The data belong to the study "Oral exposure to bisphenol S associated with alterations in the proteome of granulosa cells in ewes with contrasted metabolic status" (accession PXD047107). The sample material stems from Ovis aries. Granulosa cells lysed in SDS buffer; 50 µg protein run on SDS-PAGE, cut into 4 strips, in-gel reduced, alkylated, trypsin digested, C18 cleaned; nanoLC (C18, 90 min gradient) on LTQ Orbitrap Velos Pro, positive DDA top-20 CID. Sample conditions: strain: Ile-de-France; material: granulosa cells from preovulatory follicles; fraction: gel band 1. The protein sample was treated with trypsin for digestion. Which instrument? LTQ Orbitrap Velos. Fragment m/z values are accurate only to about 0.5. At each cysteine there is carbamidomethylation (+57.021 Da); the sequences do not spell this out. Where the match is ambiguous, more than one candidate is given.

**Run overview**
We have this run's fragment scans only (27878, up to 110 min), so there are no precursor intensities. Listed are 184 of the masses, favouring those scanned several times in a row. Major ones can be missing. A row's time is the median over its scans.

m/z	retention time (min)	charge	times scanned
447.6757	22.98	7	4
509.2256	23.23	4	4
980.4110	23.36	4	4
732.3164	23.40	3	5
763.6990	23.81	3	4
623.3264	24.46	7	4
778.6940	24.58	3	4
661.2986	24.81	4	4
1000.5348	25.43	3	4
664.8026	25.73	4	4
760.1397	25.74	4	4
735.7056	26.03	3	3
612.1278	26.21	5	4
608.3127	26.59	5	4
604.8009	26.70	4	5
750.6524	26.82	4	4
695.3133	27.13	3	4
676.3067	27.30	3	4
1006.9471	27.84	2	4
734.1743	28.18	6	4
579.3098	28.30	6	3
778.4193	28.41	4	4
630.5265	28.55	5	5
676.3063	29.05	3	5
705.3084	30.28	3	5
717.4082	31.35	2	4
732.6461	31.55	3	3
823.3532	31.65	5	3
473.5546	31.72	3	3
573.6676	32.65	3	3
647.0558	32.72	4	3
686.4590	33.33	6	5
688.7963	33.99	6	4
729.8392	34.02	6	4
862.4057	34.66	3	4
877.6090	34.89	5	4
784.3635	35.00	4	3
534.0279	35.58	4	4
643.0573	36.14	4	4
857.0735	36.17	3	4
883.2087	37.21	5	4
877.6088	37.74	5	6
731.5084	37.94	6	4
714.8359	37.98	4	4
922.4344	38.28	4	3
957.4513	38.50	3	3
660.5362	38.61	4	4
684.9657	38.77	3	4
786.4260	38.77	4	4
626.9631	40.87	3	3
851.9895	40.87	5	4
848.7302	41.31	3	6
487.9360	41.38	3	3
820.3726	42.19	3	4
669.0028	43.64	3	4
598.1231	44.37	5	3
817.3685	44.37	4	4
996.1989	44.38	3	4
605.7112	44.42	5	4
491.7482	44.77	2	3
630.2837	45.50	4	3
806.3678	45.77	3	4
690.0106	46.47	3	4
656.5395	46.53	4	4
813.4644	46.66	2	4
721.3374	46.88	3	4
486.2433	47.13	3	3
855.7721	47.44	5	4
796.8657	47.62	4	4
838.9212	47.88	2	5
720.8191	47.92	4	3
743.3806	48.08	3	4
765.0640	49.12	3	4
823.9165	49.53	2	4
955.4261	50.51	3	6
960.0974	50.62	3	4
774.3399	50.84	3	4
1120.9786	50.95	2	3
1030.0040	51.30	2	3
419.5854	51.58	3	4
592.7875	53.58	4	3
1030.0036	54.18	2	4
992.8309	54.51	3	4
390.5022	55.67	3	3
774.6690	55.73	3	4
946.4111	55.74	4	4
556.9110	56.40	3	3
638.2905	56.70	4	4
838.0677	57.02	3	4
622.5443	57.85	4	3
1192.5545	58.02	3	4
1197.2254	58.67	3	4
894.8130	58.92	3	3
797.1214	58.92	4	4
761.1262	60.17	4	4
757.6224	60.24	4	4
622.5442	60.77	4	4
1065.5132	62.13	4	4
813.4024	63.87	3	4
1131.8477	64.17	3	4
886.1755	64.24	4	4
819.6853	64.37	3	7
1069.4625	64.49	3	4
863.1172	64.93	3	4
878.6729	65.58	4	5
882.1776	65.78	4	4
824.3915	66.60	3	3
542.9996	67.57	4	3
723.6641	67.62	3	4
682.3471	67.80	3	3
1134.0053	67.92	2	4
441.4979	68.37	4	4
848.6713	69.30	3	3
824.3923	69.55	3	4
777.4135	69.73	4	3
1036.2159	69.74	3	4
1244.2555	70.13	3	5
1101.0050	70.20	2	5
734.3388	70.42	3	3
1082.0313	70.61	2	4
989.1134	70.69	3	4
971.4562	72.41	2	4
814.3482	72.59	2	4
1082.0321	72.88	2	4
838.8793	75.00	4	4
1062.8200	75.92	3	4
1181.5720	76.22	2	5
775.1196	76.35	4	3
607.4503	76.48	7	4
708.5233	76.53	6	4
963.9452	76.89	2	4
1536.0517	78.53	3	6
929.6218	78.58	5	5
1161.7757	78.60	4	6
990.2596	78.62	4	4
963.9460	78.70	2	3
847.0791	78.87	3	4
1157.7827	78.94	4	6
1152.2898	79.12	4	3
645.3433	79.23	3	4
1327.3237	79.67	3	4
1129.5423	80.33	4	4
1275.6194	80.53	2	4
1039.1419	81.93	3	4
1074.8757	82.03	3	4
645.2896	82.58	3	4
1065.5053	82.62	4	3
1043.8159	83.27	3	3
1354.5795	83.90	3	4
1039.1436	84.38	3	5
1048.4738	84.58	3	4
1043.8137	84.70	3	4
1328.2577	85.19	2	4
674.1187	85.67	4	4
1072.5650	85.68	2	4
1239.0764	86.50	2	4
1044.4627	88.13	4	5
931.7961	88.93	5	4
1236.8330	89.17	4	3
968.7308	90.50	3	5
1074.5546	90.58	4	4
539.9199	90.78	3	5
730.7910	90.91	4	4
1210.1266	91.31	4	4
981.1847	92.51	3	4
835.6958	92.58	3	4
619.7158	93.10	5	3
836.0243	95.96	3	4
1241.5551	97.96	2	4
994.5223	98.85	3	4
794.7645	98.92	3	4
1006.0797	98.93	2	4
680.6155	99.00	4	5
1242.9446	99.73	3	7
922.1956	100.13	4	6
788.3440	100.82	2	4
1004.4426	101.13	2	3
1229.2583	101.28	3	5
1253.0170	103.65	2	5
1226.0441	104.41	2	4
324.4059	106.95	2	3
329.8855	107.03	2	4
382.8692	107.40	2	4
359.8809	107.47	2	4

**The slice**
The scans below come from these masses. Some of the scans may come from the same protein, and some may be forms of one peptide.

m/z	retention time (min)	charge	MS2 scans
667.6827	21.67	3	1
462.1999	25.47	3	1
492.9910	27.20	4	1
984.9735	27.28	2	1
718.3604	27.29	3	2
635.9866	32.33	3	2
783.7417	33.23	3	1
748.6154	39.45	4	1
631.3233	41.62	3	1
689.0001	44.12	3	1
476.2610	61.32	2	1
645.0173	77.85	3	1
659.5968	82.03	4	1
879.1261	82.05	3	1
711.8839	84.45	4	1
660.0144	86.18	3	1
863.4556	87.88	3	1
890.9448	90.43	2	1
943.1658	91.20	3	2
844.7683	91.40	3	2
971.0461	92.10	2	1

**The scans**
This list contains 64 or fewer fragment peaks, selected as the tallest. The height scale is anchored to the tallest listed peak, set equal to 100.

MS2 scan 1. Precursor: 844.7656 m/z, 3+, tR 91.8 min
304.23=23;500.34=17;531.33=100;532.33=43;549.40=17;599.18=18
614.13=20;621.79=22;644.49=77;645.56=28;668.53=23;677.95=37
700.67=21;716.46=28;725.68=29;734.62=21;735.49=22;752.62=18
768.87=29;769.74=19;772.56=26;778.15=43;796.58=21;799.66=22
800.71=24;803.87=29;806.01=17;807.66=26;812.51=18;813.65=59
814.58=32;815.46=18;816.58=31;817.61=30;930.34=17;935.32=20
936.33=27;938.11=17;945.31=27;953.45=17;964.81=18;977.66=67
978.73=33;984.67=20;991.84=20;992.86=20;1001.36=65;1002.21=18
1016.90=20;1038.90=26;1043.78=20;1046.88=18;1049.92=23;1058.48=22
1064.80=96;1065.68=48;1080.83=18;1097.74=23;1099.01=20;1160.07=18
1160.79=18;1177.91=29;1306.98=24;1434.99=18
Sequence: LDRDPASGTALQEISFWLNLER at M+1, 0.90
Peak identities:
- 304.23: y2 +ER
- 531.33: y4 +NL
- 644.49: y5 +L
- 977.66: y7 +FW
- 1064.80: y8 +S
- 1177.91: y9 +I
- 1306.98: y10 +E
- 1434.99: y11 +Q
- 1016.90: y18^2
- 500.34: b4
- 668.53: b6 +PA
- 812.51: b8 +SG
- 984.67: b10 +TA
- 1097.74: b11 +L
- 549.40: b11^2
- 677.95: b13^2 +QE
- 734.62: b14^2 +I
- 778.15: b15^2 +S
- 1001.36: b18^2 +FWL
- 1058.48: b19^2 +N
- 1160.79: y9-NH3
- 725.68: b14-H2O^2
- 532.33: y4 isotope
- 645.56: y5 isotope
- 978.73: y7 isotope
- 1065.68: y8 isotope

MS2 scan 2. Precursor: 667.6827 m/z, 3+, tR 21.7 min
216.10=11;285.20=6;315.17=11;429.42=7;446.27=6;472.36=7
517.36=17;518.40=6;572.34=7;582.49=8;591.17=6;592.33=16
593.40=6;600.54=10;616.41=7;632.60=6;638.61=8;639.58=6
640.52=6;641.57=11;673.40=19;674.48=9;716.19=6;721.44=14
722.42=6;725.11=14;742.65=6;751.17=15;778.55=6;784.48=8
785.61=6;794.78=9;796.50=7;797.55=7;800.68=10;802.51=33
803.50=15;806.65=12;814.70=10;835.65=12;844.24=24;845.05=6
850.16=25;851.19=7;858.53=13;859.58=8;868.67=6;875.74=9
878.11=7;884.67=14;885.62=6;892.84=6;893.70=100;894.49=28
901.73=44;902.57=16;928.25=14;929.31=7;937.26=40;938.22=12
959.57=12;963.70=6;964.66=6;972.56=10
Sequence: KADSVANQGTKVEGVANQGK, 0.99
Peak identities:
- 446.27: y4
- 517.36: y5 +A
- 616.41: y6 +V
- 673.40: y7 +G
- 802.51: y8 +E
- 751.17: y15^2
- 800.68: y16^2 +V
- 844.24: y17^2 +S
- 901.73: y18^2 +D
- 937.26: y19^2 +A
- 315.17: b3 +KAD
- 572.34: b6 +SVA
- 972.56: b10
- 600.54: b12^2 +KV
- 778.55: b16^2
- 835.65: b17^2 +N
- 784.48: y8-H2O
- 796.50: b8-H2O
- 797.55: b8-NH3
- 928.25: b19^2 or y19-H2O^2
- 518.40: y5 isotope
- 674.48: y7 isotope
- 803.50: y8 isotope

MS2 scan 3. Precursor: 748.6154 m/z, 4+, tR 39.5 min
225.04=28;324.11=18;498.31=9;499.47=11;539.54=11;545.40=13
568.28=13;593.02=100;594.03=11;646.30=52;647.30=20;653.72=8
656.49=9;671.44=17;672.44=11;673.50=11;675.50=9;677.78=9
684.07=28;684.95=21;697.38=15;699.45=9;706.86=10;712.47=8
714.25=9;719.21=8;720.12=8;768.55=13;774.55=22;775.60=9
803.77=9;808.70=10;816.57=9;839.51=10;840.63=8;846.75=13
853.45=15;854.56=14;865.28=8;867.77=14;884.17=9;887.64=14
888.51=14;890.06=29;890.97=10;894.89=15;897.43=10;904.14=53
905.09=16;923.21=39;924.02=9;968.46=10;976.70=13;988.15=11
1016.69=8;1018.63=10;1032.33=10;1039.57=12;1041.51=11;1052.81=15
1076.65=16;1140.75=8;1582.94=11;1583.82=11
Sequence: SHVEDGDVAEAPRAEQDPAELKTQLER at M+1, 0.95
Peak identities:
- 545.40: y4
- 646.30: y5 +T
- 774.55: y6 +K
- 887.64: y7 +L
- 1016.69: y8 +E
- 593.02: y10^2 +PA
- 976.70: y17^2
- 1041.51: y18^2 +E
- 1076.65: y19^2 +A
- 808.70: y22^3 +GDV
- 890.06: y24^3 +ED
- 923.21: y25^3 +V
- 225.04: b2 +SH
- 324.11: b3 +V
- 568.28: b5 +ED
- 839.51: b8 +GDV
- 1039.57: b10 +AE
- 904.14: b17^2
- 988.15: b19^2 +PA
- 1052.81: b20^2 +E
- 894.89: b17-H2O^2
- 846.75: b16^2 or y23^3
- 647.30: y5 isotope
- 775.60: y6 isotope

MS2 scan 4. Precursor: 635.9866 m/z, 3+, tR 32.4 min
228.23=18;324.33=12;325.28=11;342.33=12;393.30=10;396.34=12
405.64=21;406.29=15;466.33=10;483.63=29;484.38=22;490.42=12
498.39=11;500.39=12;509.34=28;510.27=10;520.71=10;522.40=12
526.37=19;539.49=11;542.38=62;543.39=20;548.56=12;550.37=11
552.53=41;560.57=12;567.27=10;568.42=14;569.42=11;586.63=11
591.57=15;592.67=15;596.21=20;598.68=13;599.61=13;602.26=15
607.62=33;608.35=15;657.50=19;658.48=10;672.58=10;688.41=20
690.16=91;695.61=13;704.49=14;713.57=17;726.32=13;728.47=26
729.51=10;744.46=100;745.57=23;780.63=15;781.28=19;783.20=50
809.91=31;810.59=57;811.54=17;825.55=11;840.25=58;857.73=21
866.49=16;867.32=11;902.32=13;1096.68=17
Sequence: LNNWFQHRPPGASPER, 0.99
Peak identities:
- 713.57: y7
- 810.59: y8 +P
- 552.53: y10^2 +HR
- 690.16: y12^2 +FQ
- 783.20: y13^2 +W
- 840.25: y14^2 +N
- 228.23: b2 +LN
- 342.33: b3 +N
- 1096.68: b8
- 866.49: b15^2
- 542.38: y5-NH3
- 607.62: y11-H2O^2
- 324.33: b3-H2O
- 657.50: b5-H2O
- 744.46: b13-H2O^2
- 857.73: b15-H2O^2
- 543.39: y5-NH3 isotope
- 658.48: b5-H2O isotope
- 811.54: y8 isotope

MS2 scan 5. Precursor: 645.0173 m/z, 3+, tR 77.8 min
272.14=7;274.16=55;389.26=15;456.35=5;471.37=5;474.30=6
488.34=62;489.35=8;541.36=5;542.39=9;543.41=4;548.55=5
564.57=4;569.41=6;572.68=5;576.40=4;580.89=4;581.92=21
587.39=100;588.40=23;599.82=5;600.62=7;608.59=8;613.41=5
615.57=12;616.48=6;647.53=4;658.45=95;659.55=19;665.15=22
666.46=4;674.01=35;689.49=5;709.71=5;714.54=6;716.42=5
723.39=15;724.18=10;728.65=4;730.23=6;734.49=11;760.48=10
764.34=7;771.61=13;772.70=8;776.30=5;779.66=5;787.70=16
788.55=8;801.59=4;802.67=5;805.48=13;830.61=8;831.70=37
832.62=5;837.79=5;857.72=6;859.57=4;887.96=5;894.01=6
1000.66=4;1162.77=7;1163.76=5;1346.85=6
Sequence: TGISDIFAKNDLAVVDVR, 0.99
Peak identities:
- 274.16: y2 +VR
- 389.26: y3 +D
- 488.34: y4 +V
- 658.45: y6 +AV
- 771.61: y7 +L
- 1000.66: y9 +ND
- 600.62: y11^2 +AK
- 831.70: y15^2
- 887.96: y16^2 +I
- 272.14: b3 +TGI
- 474.30: b5 +SD
- 734.49: b7 +IF
- 805.48: b8 +A
- 1162.77: b11 +KND
- 581.92: b11^2
- 723.39: b14^2 +LAV
- 830.61: b16^2 +VD
- 471.37: y4-NH3
- 456.35: b5-H2O
- 716.42: b7-H2O
- 587.39: y5 or b6
- 665.15: b13-H2O^2 or y12-H2O^2
- 674.01: b13^2 or y12^2
- 489.35: y4 isotope
- 659.55: y6 isotope
- 1163.76: b11 isotope

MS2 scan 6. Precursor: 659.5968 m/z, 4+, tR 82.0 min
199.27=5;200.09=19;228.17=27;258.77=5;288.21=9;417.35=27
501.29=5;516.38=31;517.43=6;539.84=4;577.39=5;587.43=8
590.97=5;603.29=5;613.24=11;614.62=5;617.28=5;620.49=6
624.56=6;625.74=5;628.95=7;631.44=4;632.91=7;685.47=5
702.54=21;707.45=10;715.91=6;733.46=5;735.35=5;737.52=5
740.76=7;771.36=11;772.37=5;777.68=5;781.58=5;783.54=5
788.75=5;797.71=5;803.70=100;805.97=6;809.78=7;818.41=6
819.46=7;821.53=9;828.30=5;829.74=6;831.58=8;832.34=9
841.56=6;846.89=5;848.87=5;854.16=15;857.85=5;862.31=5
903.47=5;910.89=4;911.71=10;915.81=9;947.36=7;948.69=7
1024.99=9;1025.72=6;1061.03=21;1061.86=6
Sequence: NLPYKVTQDELKEVFEDAVEIR, 0.99
Peak identities:
- 288.21: y2 +IR
- 417.35: y3 +E
- 516.38: y4 +V
- 258.77: y4^2
- 587.43: y5 +A
- 702.54: y6 +D
- 831.58: y7 +E
- 803.70: y20^3
- 228.17: b2 +NL
- 1024.99: b17^2
- 1061.03: b18^2 +A
- 517.43: y4 isotope

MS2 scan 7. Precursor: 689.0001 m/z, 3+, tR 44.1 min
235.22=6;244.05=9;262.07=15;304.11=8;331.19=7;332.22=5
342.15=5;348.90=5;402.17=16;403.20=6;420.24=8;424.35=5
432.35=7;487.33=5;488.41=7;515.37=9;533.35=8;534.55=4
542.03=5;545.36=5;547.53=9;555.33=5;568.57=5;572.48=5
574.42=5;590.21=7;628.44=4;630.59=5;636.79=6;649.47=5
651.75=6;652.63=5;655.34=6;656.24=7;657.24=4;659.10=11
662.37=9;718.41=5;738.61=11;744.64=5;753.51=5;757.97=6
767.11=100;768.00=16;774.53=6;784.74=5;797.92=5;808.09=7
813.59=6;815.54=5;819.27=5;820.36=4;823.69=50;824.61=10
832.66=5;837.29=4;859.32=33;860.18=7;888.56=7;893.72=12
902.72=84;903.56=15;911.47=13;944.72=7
Sequence: CTSALGSSEVEEAAQLKER, 0.99
Peak identities:
- 304.11: y2 +ER
- 432.35: y3 +K
- 545.36: y4 +L
- 744.64: y6 +AQ
- 815.54: y7 +A
- 738.61: y13^2
- 767.11: y14^2 +G
- 823.69: y15^2 +L
- 859.32: y16^2 +A
- 902.72: y17^2 +S
- 262.07: b2 +CT
- 420.24: b4 +SA
- 533.35: b5 +L
- 590.21: b6 +G
- 244.05: b2-H2O
- 331.19: b3-H2O
- 402.17: b4-H2O
- 515.37: b5-H2O
- 893.72: y17-H2O^2 or b9
- 403.20: b4-H2O isotope

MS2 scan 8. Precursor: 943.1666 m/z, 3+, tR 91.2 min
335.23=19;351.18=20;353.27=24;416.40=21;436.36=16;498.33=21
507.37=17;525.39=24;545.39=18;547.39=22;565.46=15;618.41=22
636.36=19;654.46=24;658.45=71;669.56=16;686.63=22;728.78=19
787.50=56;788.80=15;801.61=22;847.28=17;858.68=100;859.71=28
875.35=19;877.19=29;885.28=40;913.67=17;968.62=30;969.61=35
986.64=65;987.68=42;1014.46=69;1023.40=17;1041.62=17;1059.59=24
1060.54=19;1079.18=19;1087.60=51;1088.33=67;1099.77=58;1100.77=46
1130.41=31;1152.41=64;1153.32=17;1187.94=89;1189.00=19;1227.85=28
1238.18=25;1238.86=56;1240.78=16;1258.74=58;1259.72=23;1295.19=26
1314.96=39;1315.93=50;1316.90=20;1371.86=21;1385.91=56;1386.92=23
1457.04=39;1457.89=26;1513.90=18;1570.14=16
Sequence: [Gln->pyro-Glu]-QKLTAEFEEAQLAASQLQAELEKLR, 0.99
Peak identities:
- 416.40: y3 +KLR
- 545.39: y4 +E
- 658.45: y5 +L
- 787.50: y6 +E
- 858.68: y7 +A
- 986.64: y8 +Q
- 1099.77: y9 +L
- 1227.85: y10 +Q
- 1314.96: y11 +S
- 1385.91: y12 +A
- 1457.04: y13 +A
- 1570.14: y14 +L
- 885.28: y16^2 +AQ
- 1014.46: y18^2 +EE
- 1087.60: y19^2 +F
- 1152.41: y20^2 +E
- 1187.94: y21^2 +A
- 1238.18: y22^2 +T
- 353.27: b3 +[Gln->pyro-Glu]-QKL
- 525.39: b5 +TA
- 654.46: b6 +E
- 801.61: b7 +F
- 1059.59: b9 +EE
- 1258.74: b11 +AQ
- 1371.86: b12 +L
- 686.63: b12^2
- 1513.90: b14 +AA
- 968.62: y8-H2O
- 335.23: b3-H2O
- 436.36: b4-H2O
- 507.37: b5-H2O
- 636.36: b6-H2O
- 1041.62: b9-H2O
- 1240.78: b11-H2O
- 859.71: y7 isotope
- 987.68: y8 isotope
- 1060.54: b9 isotope
- 1100.77: y9 isotope
- 1259.72: b11 isotope
- 1386.92: y12 isotope
- 1457.89: y13 isotope

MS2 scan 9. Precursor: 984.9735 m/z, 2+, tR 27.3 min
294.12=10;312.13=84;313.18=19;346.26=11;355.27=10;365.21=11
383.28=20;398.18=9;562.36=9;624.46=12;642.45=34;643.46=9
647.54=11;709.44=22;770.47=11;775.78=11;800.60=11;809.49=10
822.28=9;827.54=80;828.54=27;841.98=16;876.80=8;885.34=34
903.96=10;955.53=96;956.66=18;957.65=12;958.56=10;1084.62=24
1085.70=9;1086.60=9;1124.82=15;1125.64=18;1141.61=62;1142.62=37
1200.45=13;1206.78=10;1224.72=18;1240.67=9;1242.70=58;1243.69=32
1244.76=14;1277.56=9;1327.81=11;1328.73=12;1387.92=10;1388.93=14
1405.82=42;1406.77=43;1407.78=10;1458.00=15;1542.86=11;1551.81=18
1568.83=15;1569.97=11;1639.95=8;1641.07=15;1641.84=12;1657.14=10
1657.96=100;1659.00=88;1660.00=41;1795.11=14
Sequence: SISLYYTGEKGQSQDHR, 0.99
Peak identities:
- 312.13: y2 +HR
- 642.45: y5 +SQD
- 770.47: y6 +Q
- 827.54: y7 +G
- 955.53: y8 +K
- 1084.62: y9 +E
- 1141.61: y10 +G
- 1242.70: y11 +T
- 1405.82: y12 +Y
- 1568.83: y13 +Y
- 1327.81: b12
- 1542.86: b14 +SQ
- 1657.96: b15 +D
- 1795.11: b16 +H
- 624.46: y5-H2O
- 809.49: y7-H2O
- 1224.72: y11-H2O
- 1551.81: y13-NH3
- 383.28: b4-H2O
- 709.44: b6-H2O
- 1125.64: b10-NH3
- 1639.95: b15-H2O
- 800.60: a7
- 885.34: y15^2 or b8
- 643.46: y5 isotope
- 956.66: y8 isotope
- 1085.70: y9 isotope
- 1243.69: y11 isotope
- 1328.73: b12 isotope
- 1406.77: y12 isotope
- 1569.97: y13 isotope
- 1659.00: b15 isotope

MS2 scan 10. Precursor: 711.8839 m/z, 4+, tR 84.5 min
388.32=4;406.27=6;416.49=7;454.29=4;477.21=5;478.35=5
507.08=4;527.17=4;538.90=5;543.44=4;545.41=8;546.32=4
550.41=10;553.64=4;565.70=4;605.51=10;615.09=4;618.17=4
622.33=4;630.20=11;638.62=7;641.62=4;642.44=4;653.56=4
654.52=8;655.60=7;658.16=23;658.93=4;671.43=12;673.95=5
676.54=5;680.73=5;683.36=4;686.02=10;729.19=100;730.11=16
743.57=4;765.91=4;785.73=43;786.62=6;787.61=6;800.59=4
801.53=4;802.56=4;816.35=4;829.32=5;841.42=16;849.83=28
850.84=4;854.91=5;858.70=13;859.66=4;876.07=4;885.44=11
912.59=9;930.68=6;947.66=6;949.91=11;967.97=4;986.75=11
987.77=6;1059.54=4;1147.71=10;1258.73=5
Compared with scan 8, the neutral mass is about 17.03 Da heavier. Recurring here: scan 8's y3, y4, y7, y8 and y16^2. Moved by the same mass: scan 8's b6 to 671.43.
Sequence: QKLTAEFEEAQLAASQLQAELEKLR, 0.99
Peak identities:
- 416.49: y3 +KLR
- 545.41: y4 +E
- 858.70: y7 +AEL
- 986.75: y8 +Q
- 550.41: y9^2 +L
- 658.16: y11^2 +SQ
- 729.19: y13^2 +AA
- 785.73: y14^2 +L
- 849.83: y15^2 +Q
- 885.44: y16^2 +A
- 949.91: y17^2 +E
- 671.43: b6
- 947.66: b8 +FE
- 1147.71: b10 +EA
- 653.56: b6-H2O
- 654.52: b6-NH3
- 1258.73: b11-NH3
- 686.02: b12-H2O^2
- 841.42: y15-NH3^2 or y7-NH3
- 859.66: y7 isotope
- 987.77: y8 isotope

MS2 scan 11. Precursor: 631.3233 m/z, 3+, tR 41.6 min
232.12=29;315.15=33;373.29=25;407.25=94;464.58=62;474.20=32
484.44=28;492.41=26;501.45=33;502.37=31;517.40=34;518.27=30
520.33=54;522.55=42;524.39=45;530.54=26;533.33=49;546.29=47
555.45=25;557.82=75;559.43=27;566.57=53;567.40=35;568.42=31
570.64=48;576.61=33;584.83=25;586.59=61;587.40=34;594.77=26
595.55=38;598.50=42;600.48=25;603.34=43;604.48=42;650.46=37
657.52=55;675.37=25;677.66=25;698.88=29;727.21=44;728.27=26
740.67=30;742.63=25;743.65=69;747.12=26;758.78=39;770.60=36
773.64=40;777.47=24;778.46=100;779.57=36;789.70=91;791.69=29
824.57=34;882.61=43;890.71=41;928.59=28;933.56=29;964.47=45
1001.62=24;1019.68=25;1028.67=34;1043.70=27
Sequence: KGEPGPPDAN[Deamidated]GTLHLPYK, 0.99
Peak identities:
- 407.25: y3 +PYK
- 520.33: y4 +L
- 657.52: y5 +H
- 770.60: y6 +L
- 928.59: y8 +GT
- 1043.70: y9 +N[Deamidated]
- 522.55: y9^2
- 557.82: y10^2 +A
- 789.70: y15^2
- 882.61: y17^2 +GE
- 315.15: b3 +KGE
- 778.46: b8
- 964.47: b10 +AN[Deamidated]
- 743.65: b15^2
- 779.57: b8 isotope

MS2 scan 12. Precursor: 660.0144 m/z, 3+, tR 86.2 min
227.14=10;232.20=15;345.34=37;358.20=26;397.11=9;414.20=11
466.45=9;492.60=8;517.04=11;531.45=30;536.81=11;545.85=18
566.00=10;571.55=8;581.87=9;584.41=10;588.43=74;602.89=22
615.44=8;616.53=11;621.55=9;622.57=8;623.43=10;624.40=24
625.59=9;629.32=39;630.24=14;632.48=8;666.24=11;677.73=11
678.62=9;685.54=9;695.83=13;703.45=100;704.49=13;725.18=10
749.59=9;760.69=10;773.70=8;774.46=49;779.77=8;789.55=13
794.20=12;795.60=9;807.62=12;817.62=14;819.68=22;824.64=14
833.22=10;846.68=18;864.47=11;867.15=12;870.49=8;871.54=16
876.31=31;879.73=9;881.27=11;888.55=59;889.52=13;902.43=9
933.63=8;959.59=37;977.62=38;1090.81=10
Sequence: EAIGHWLGLLNADGWIGR, 0.99
Peak identities:
- 232.20: y2 +GR
- 345.34: y3 +I
- 531.45: y4 +W
- 588.43: y5 +G
- 703.45: y6 +D
- 774.46: y7 +A
- 888.55: y8 +N
- 833.22: y15^2
- 807.62: b7
- 864.47: b8 +G
- 977.62: b9 +L
- 545.85: b10^2 +L
- 602.89: b11^2 +N
- 817.62: b15^2
- 870.49: y8-H2O
- 871.54: y8-NH3
- 959.59: b9-H2O
- 704.49: y6 isotope

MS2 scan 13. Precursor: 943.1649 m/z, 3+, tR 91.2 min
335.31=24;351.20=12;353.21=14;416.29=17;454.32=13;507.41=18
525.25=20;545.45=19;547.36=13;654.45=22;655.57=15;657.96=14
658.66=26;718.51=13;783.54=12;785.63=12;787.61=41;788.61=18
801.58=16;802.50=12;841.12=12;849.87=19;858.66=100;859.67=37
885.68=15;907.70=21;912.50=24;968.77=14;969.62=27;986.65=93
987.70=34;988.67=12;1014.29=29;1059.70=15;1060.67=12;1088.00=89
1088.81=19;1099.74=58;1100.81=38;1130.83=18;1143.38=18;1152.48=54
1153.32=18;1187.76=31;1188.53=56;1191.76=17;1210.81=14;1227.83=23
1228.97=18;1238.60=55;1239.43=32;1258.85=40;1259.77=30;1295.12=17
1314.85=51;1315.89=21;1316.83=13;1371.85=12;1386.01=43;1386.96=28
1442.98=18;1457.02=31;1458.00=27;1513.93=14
Same precursor as scan 8 and at about the same time. Shared peaks include that scan's y11, y12, y13, y18^2, y19^2, y20^2, y21^2 and y22^2.
Sequence: [Gln->pyro-Glu]-QKLTAEFEEAQLAASQLQAELEKLR, 0.99
Peak identities:
- 416.29: y3 +KLR
- 545.45: y4 +E
- 658.66: y5 +L
- 787.61: y6 +E
- 858.66: y7 +A
- 986.65: y8 +Q
- 1099.74: y9 +L
- 1227.83: y10 +Q
- 1314.85: y11 +S
- 1386.01: y12 +A
- 1457.02: y13 +A
- 785.63: y14^2 +L
- 849.87: y15^2 +Q
- 1014.29: y18^2 +EEA
- 1088.00: y19^2 +F
- 1152.48: y20^2 +E
- 1187.76: y21^2 +A
- 1238.60: y22^2 +T
- 1295.12: y23^2 +L
- 353.21: b3 +[Gln->pyro-Glu]-QKL
- 454.32: b4 +T
- 525.25: b5 +A
- 654.45: b6 +E
- 801.58: b7 +F
- 1059.70: b9 +EE
- 1130.83: b10 +A
- 1258.85: b11 +Q
- 1371.85: b12 +L
- 1442.98: b13 +A
- 1513.93: b14 +A
- 968.77: y8-H2O
- 969.62: y8-NH3
- 1210.81: y10-NH3
- 1143.38: y20-H2O^2
- 335.31: b3-H2O
- 507.41: b5-H2O
- 783.54: b7-H2O
- 912.50: b8-H2O or b17-H2O^2
- 788.61: y6 isotope
- 859.67: y7 isotope
- 987.70: y8 isotope
- 1060.67: b9 isotope
- 1100.81: y9 isotope
- 1228.97: y10 isotope
- 1259.77: b11 isotope
- 1315.89: y11 isotope
- 1386.96: y12 isotope
- 1458.00: y13 isotope

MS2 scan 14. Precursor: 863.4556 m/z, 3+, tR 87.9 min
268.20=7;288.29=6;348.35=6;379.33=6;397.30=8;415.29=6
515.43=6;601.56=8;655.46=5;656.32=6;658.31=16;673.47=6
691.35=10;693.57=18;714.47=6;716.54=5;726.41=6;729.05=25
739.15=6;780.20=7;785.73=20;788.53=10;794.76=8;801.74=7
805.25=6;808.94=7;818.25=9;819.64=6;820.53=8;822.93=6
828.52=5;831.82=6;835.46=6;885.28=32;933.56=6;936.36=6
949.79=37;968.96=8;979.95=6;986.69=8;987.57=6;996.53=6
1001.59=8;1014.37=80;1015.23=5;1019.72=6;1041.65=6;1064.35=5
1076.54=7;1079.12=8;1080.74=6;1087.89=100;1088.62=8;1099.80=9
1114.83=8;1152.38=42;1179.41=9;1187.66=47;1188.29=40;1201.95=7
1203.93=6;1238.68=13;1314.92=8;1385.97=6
Compared with scan 10, the neutral mass is about 256.16 Da lighter. The peaks in common include scan 10's y8, y11^2, y13^2, y14^2, y16^2 and y17^2. Shifted by that mass: that scan's b6 to 415.29 (b4 here), b8 to 691.35 (b6 here).
Sequence: LTAEFEEAQLAASQLQAELEKLR, 0.99
Peak identities:
- 288.29: y2 +LR
- 986.69: y8
- 1099.80: y9 +L
- 1314.92: y11 +SQ
- 658.31: y11^2
- 1385.97: y12 +A
- 693.57: y12^2
- 729.05: y13^2 +A
- 785.73: y14^2 +L
- 885.28: y16^2 +AQ
- 949.79: y17^2 +E
- 1014.37: y18^2 +E
- 1087.89: y19^2 +F
- 1152.38: y20^2 +E
- 1187.66: y21^2 +A
- 415.29: b4
- 691.35: b6 +FE
- 820.53: b7 +E
- 1019.72: b9 +AQ
- 268.20: b3-H2O
- 397.30: b4-H2O
- 673.47: b6-H2O
- 1001.59: b9-H2O
- 987.57: y8 isotope

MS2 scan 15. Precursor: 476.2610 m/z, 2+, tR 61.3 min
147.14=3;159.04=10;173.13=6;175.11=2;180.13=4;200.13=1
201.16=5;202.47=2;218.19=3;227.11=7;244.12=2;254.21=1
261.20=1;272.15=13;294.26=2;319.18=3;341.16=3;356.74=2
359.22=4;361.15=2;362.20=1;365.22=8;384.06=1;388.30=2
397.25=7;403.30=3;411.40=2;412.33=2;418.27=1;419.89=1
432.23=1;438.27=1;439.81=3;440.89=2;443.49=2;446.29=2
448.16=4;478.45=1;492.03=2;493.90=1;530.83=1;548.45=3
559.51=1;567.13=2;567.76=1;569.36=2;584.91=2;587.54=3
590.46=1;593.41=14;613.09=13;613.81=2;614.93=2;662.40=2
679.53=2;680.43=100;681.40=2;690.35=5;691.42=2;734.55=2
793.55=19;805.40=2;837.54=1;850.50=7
Relative to scan 5, this peptide measures about 981.52 Da lighter. The peaks in common include scan 5's b3 and b8. Shifted by that mass, divided by the ion's charge: scan 5's y16^2 to 397.25 (y7^2 here).
Sequence: TGISDIFAK, 0.99
Peak identities:
- 147.14: y1 +K
- 218.19: y2 +A
- 365.22: y3 +F
- 593.41: y5 +DI
- 680.43: y6 +S
- 793.55: y7 +I
- 397.25: y7^2
- 850.50: y8 +G
- 159.04: b2 +TG
- 272.15: b3 +I
- 359.22: b4 +S
- 805.40: b8
- 201.16: y2-NH3
- 662.40: y6-H2O
- 341.16: b4-H2O
- 569.36: b6-H2O
- 244.12: a3
- 446.29: a5
- 681.40: y6 isotope

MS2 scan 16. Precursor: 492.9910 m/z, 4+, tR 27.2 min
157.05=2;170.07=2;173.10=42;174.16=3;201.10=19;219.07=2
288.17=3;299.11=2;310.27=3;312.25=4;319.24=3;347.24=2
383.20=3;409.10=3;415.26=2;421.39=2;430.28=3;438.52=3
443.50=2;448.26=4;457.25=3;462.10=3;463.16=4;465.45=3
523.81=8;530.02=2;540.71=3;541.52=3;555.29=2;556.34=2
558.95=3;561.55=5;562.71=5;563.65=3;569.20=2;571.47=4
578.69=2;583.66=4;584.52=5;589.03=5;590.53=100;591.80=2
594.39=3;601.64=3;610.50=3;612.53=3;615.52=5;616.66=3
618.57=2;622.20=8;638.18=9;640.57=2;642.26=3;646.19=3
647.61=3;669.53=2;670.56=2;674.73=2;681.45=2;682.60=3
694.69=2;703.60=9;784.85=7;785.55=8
Sequence: SISLYYTGEKGQSQDHR, 0.99
Peak identities:
- 312.25: y2 +HR
- 555.29: y4 +QD
- 642.26: y5 +S
- 703.60: y12^2
- 523.81: y13^3 +Y
- 590.53: y15^3 +SL
- 201.10: b2 +SI
- 288.17: b3 +S
- 173.10: a2

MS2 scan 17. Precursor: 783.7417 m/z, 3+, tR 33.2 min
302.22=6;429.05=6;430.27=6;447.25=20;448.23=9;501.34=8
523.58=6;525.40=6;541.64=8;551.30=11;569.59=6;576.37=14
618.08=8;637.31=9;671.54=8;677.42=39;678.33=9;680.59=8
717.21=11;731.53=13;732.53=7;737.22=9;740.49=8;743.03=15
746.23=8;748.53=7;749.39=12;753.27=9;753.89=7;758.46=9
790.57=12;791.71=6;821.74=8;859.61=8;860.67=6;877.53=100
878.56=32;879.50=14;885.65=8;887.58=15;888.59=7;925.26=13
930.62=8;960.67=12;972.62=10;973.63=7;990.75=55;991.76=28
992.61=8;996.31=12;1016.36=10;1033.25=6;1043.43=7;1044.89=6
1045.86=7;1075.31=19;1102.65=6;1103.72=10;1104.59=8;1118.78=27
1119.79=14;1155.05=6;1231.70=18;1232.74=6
Sequence: SLTQAKEESEKQLSLTEAQTK, 0.99
Peak identities:
- 447.25: y4
- 576.37: y5 +E
- 677.42: y6 +T
- 790.57: y7 +L
- 877.53: y8 +S
- 990.75: y9 +L
- 1118.78: y10 +Q
- 925.26: y16^2
- 960.67: y17^2 +A
- 1075.31: y19^2 +TQ
- 717.21: y19^3
- 302.22: b3 +SLT
- 501.34: b5 +QA
- 758.46: b7 +KE
- 1103.72: b10 +ESE
- 1231.70: b11 +K
- 680.59: b12^2 +Q
- 737.22: b13^2 +L
- 972.62: y9-H2O
- 740.49: b7-H2O
- 671.54: b12-H2O^2
- 859.61: y8-H2O or a8
- 887.58: b8 or b16^2
- 678.33: y6 isotope
- 791.71: y7 isotope
- 878.56: y8 isotope
- 991.76: y9 isotope
- 1104.59: b10 isotope
- 1119.79: y10 isotope
- 1232.74: b11 isotope

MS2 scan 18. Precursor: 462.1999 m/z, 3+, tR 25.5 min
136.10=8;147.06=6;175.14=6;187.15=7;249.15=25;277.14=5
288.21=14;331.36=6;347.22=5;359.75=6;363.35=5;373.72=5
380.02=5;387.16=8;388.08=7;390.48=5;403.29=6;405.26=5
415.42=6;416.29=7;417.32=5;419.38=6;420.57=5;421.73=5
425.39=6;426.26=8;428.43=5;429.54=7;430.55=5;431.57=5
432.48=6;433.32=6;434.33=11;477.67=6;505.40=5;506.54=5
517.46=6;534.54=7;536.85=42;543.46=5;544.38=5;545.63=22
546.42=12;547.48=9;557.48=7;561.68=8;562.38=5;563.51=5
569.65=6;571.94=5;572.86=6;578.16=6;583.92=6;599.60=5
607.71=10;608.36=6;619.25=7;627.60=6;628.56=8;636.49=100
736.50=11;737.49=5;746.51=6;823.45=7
Sequence: unidentified

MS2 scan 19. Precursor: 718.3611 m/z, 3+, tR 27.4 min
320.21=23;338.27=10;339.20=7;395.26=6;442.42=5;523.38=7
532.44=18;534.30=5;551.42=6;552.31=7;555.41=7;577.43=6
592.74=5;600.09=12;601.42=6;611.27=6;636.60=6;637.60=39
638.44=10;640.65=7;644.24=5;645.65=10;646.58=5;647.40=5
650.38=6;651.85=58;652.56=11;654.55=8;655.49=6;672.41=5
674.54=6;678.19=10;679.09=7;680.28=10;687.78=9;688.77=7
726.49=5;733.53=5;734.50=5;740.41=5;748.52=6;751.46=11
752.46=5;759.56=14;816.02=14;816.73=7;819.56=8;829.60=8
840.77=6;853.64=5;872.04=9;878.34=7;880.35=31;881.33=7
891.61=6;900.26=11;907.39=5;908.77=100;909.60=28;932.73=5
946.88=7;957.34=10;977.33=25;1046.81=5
Sequence: SLHGQLDEARAQNSQLTER, 0.99
Peak identities:
- 637.60: y11^2
- 759.56: y13^2 +DE
- 816.02: y14^2 +L
- 908.77: y16^2 +GQ
- 977.33: y17^2 +H
- 651.85: y17^3
- 338.27: b3 +SLH
- 395.26: b4 +G
- 523.38: b5 +Q
- 636.60: b6 +L
- 751.46: b7 +D
- 829.60: y7-H2O
- 320.21: b3-H2O
- 880.35: y15^2 or b8
- 752.46: b7 isotope

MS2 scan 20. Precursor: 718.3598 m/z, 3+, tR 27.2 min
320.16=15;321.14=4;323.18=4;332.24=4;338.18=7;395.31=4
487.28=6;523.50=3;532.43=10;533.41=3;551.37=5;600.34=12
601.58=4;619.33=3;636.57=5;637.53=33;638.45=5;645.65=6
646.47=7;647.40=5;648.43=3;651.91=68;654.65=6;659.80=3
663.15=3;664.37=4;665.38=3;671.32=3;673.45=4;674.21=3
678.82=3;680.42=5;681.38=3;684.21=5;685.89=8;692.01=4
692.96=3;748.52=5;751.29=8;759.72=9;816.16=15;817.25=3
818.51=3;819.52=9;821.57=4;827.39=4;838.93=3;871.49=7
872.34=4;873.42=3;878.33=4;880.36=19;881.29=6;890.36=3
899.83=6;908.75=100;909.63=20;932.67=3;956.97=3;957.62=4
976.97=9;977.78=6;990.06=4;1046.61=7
The same precursor as scan 19 and at about the same time. Shared peaks include scan 19's b4, b7, y11^2, y13^2, y14^2, y16^2, y17^2 and y17^3.
Sequence: SLHGQLDEARAQNSQLTER, 0.99
Peak identities:
- 646.47: y5
- 1046.61: y9
- 637.53: y11^2 +AR
- 759.72: y13^2 +DE
- 816.16: y14^2 +L
- 908.75: y16^2 +GQ
- 976.97: y17^2 +H
- 651.91: y17^3
- 338.18: b3 +SLH
- 395.31: b4 +G
- 751.29: b7 +QLD
- 880.36: b8 +E
- 320.16: b3-H2O
- 600.34: y16-H2O^3 or y16-NH3^3
- 881.29: b8 isotope

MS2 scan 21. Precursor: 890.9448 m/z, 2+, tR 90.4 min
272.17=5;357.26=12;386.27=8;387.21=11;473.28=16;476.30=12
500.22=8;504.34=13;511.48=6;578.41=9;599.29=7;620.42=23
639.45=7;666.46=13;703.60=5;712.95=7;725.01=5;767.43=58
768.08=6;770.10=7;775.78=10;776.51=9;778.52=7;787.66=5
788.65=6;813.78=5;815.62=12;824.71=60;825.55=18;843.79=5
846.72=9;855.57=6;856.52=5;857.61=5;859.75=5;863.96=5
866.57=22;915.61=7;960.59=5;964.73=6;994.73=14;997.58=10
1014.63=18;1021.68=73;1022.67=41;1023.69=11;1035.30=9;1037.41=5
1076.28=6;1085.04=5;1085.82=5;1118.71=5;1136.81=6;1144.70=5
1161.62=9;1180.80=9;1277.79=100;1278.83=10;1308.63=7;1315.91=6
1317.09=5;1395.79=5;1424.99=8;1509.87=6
Sequence: IENFPWQVFFSNPR, 0.99
Peak identities:
- 272.17: y2 +PR
- 386.27: y3 +N
- 473.28: y4 +S
- 620.42: y5 +F
- 767.43: y6 +F
- 866.57: y7 +V
- 994.73: y8 +Q
- 1180.80: y9 +W
- 1277.79: y10 +P
- 639.45: y10^2
- 712.95: y11^2 +F
- 770.10: y12^2 +N
- 357.26: b3 +IEN
- 504.34: b4 +F
- 915.61: b7 +PWQ
- 1014.63: b8 +V
- 1161.62: b9 +F
- 1308.63: b10 +F
- 1395.79: b11 +S
- 1509.87: b12 +N
- 997.58: b8-NH3
- 1144.70: b9-NH3
- 476.30: a4
- 1278.83: y10 isotope

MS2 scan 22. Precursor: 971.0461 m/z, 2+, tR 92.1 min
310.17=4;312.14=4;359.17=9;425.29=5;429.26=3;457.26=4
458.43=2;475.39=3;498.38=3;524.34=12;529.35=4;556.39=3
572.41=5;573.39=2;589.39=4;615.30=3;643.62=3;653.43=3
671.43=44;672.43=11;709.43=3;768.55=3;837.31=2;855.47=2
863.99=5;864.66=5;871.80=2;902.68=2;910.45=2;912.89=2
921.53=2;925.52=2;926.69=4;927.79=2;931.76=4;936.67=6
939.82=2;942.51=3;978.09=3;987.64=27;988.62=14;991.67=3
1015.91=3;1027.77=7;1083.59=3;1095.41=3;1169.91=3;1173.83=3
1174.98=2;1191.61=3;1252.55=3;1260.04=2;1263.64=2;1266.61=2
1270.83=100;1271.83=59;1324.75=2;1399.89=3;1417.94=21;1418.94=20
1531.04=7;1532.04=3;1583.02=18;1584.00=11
Sequence: VDPVLFPSVPLFTAVPSR, 0.99
Peak identities:
- 359.17: y3 +PSR
- 529.35: y5 +AV
- 987.64: y9
- 1173.83: y11 +SV
- 1270.83: y12 +P
- 1417.94: y13 +F
- 709.43: y13^2
- 1531.04: y14 +L
- 312.14: b3 +VDP
- 524.34: b5 +VL
- 671.43: b6 +F
- 768.55: b7 +P
- 855.47: b8 +S
- 1583.02: b15
- 1399.89: y13-H2O
- 653.43: b6-H2O
- 936.67: b9-H2O
- 926.69: a9
- 672.43: b6 isotope
- 988.62: y9 isotope
- 1174.98: y11 isotope
- 1271.83: y12 isotope
- 1418.94: y13 isotope
- 1532.04: y14 isotope
- 1584.00: b15 isotope

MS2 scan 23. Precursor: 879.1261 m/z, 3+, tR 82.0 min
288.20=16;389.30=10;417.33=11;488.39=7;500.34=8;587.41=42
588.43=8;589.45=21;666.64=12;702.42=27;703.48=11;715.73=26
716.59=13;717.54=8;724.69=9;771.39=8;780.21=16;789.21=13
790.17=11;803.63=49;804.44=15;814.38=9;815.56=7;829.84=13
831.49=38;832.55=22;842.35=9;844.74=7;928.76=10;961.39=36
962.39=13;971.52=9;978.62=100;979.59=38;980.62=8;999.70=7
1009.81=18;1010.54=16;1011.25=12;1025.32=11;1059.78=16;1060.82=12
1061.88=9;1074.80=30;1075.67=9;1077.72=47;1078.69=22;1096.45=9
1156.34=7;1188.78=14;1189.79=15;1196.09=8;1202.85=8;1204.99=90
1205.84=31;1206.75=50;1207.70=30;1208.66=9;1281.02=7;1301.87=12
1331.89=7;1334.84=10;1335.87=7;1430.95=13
Same neutral mass as scan 6, in a different charge state and at about the same time. The peaks in common include scan 6's b17^2, y2, y3, y5, y6, y7 and y20^3.
Sequence: NLPYKVTQDELKEVFEDAVEIR, 0.99
Peak identities:
- 288.20: y2 +IR
- 417.33: y3 +E
- 587.41: y5 +AV
- 702.42: y6 +D
- 831.49: y7 +E
- 978.62: y8 +F
- 1077.72: y9 +V
- 1206.75: y10 +E
- 1334.84: y11 +K
- 724.69: y12^2 +L
- 789.21: y13^2 +E
- 961.39: y16^2 +TQD
- 1010.54: y17^2 +V
- 1074.80: y18^2 +K
- 1156.34: y19^2 +Y
- 1204.99: y20^2 +P
- 803.63: y20^3
- 488.39: b4
- 1059.78: b9
- 1188.78: b10 +E
- 1301.87: b11 +L
- 829.84: b14^2 +KEV
- 1025.32: b17^2 +FED
- 1189.79: y10-NH3
- 780.21: b13^2 or y13-H2O^2
- 588.43: y5 isotope
- 703.48: y6 isotope
- 832.55: y7 isotope
- 979.59: y8 isotope
- 1078.69: y9 isotope
- 1207.70: y10 isotope
- 1335.87: y11 isotope

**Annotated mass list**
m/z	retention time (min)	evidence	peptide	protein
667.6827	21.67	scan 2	KADSVANQGTKVEGVANQGK	RRBP1
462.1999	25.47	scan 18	unknown	-
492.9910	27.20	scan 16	SISLYYTGEKGQSQDHR	Nucleolin (A0A836AN40)
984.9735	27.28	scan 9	SISLYYTGEKGQSQDHR	Nucleolin (A0A836AN40)
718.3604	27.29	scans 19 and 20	SLHGQLDEARAQNSQLTER	RRBP1
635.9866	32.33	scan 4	LNNWFQHRPPGASPER	MOGS
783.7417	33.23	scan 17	SLTQAKEESEKQLSLTEAQTK	RRBP1
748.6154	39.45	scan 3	SHVEDGDVAEAPRAEQDPAELKTQLER at M+1	RRBP1
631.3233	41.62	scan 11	KGEPGPPDAN[Deamidated]GTLHLPYK	RRBP1
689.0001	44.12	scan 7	CTSALGSSEVEEAAQLKER	RRBP1
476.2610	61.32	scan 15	TGISDIFAK	Nucleolin (A0A836AN40)
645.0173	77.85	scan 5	TGISDIFAKNDLAVVDVR	Nucleolin (A0A836AN40)
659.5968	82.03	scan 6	NLPYKVTQDELKEVFEDAVEIR	Nucleolin (A0A836AN40)
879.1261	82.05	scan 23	NLPYKVTQDELKEVFEDAVEIR	Nucleolin (A0A836AN40)
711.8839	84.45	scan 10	QKLTAEFEEAQLAASQLQAELEKLR	RRBP1
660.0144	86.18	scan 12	EAIGHWLGLLNADGWIGR	MOGS
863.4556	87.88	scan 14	LTAEFEEAQLAASQLQAELEKLR	RRBP1
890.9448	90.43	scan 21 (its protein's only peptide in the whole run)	IENFPWQVFFSNPR	Complement C1s subcomponent (A0A836AE40) (rests on one peptide)
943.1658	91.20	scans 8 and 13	[Gln->pyro-Glu]-QKLTAEFEEAQLAASQLQAELEKLR	RRBP1
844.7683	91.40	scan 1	LDRDPASGTALQEISFWLNLER at M+1	DYNC1H1
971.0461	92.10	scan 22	VDPVLFPSVPLFTAVPSR	MOGS

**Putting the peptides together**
- Scans 2, 3, 7, 8, 10, 11, 13, 14, 17, 19 and 20: 8 peptides of Ribosome binding protein 1 (RRBP1, A0AC11DIX6). These scans cover residues 681-700, 775-792, 1079-1097, 1182-1202, 1401-1427 and 1440-1483 of its 1596 residues.
- Scans 4, 12 and 22: 3 peptides of Mannosyl-oligosaccharide glucosidase (MOGS, A0AC11ANL5). These scans cover residues 281-296, 426-443 and 471-488 of its 838 residues.
- Scans 5, 6, 9, 15, 16 and 23: 4 peptides of Nucleolin (JEQ12_009941, A0A836AN40). These scans cover residues 405-422, 479-500 and 538-554 of its 790 residues.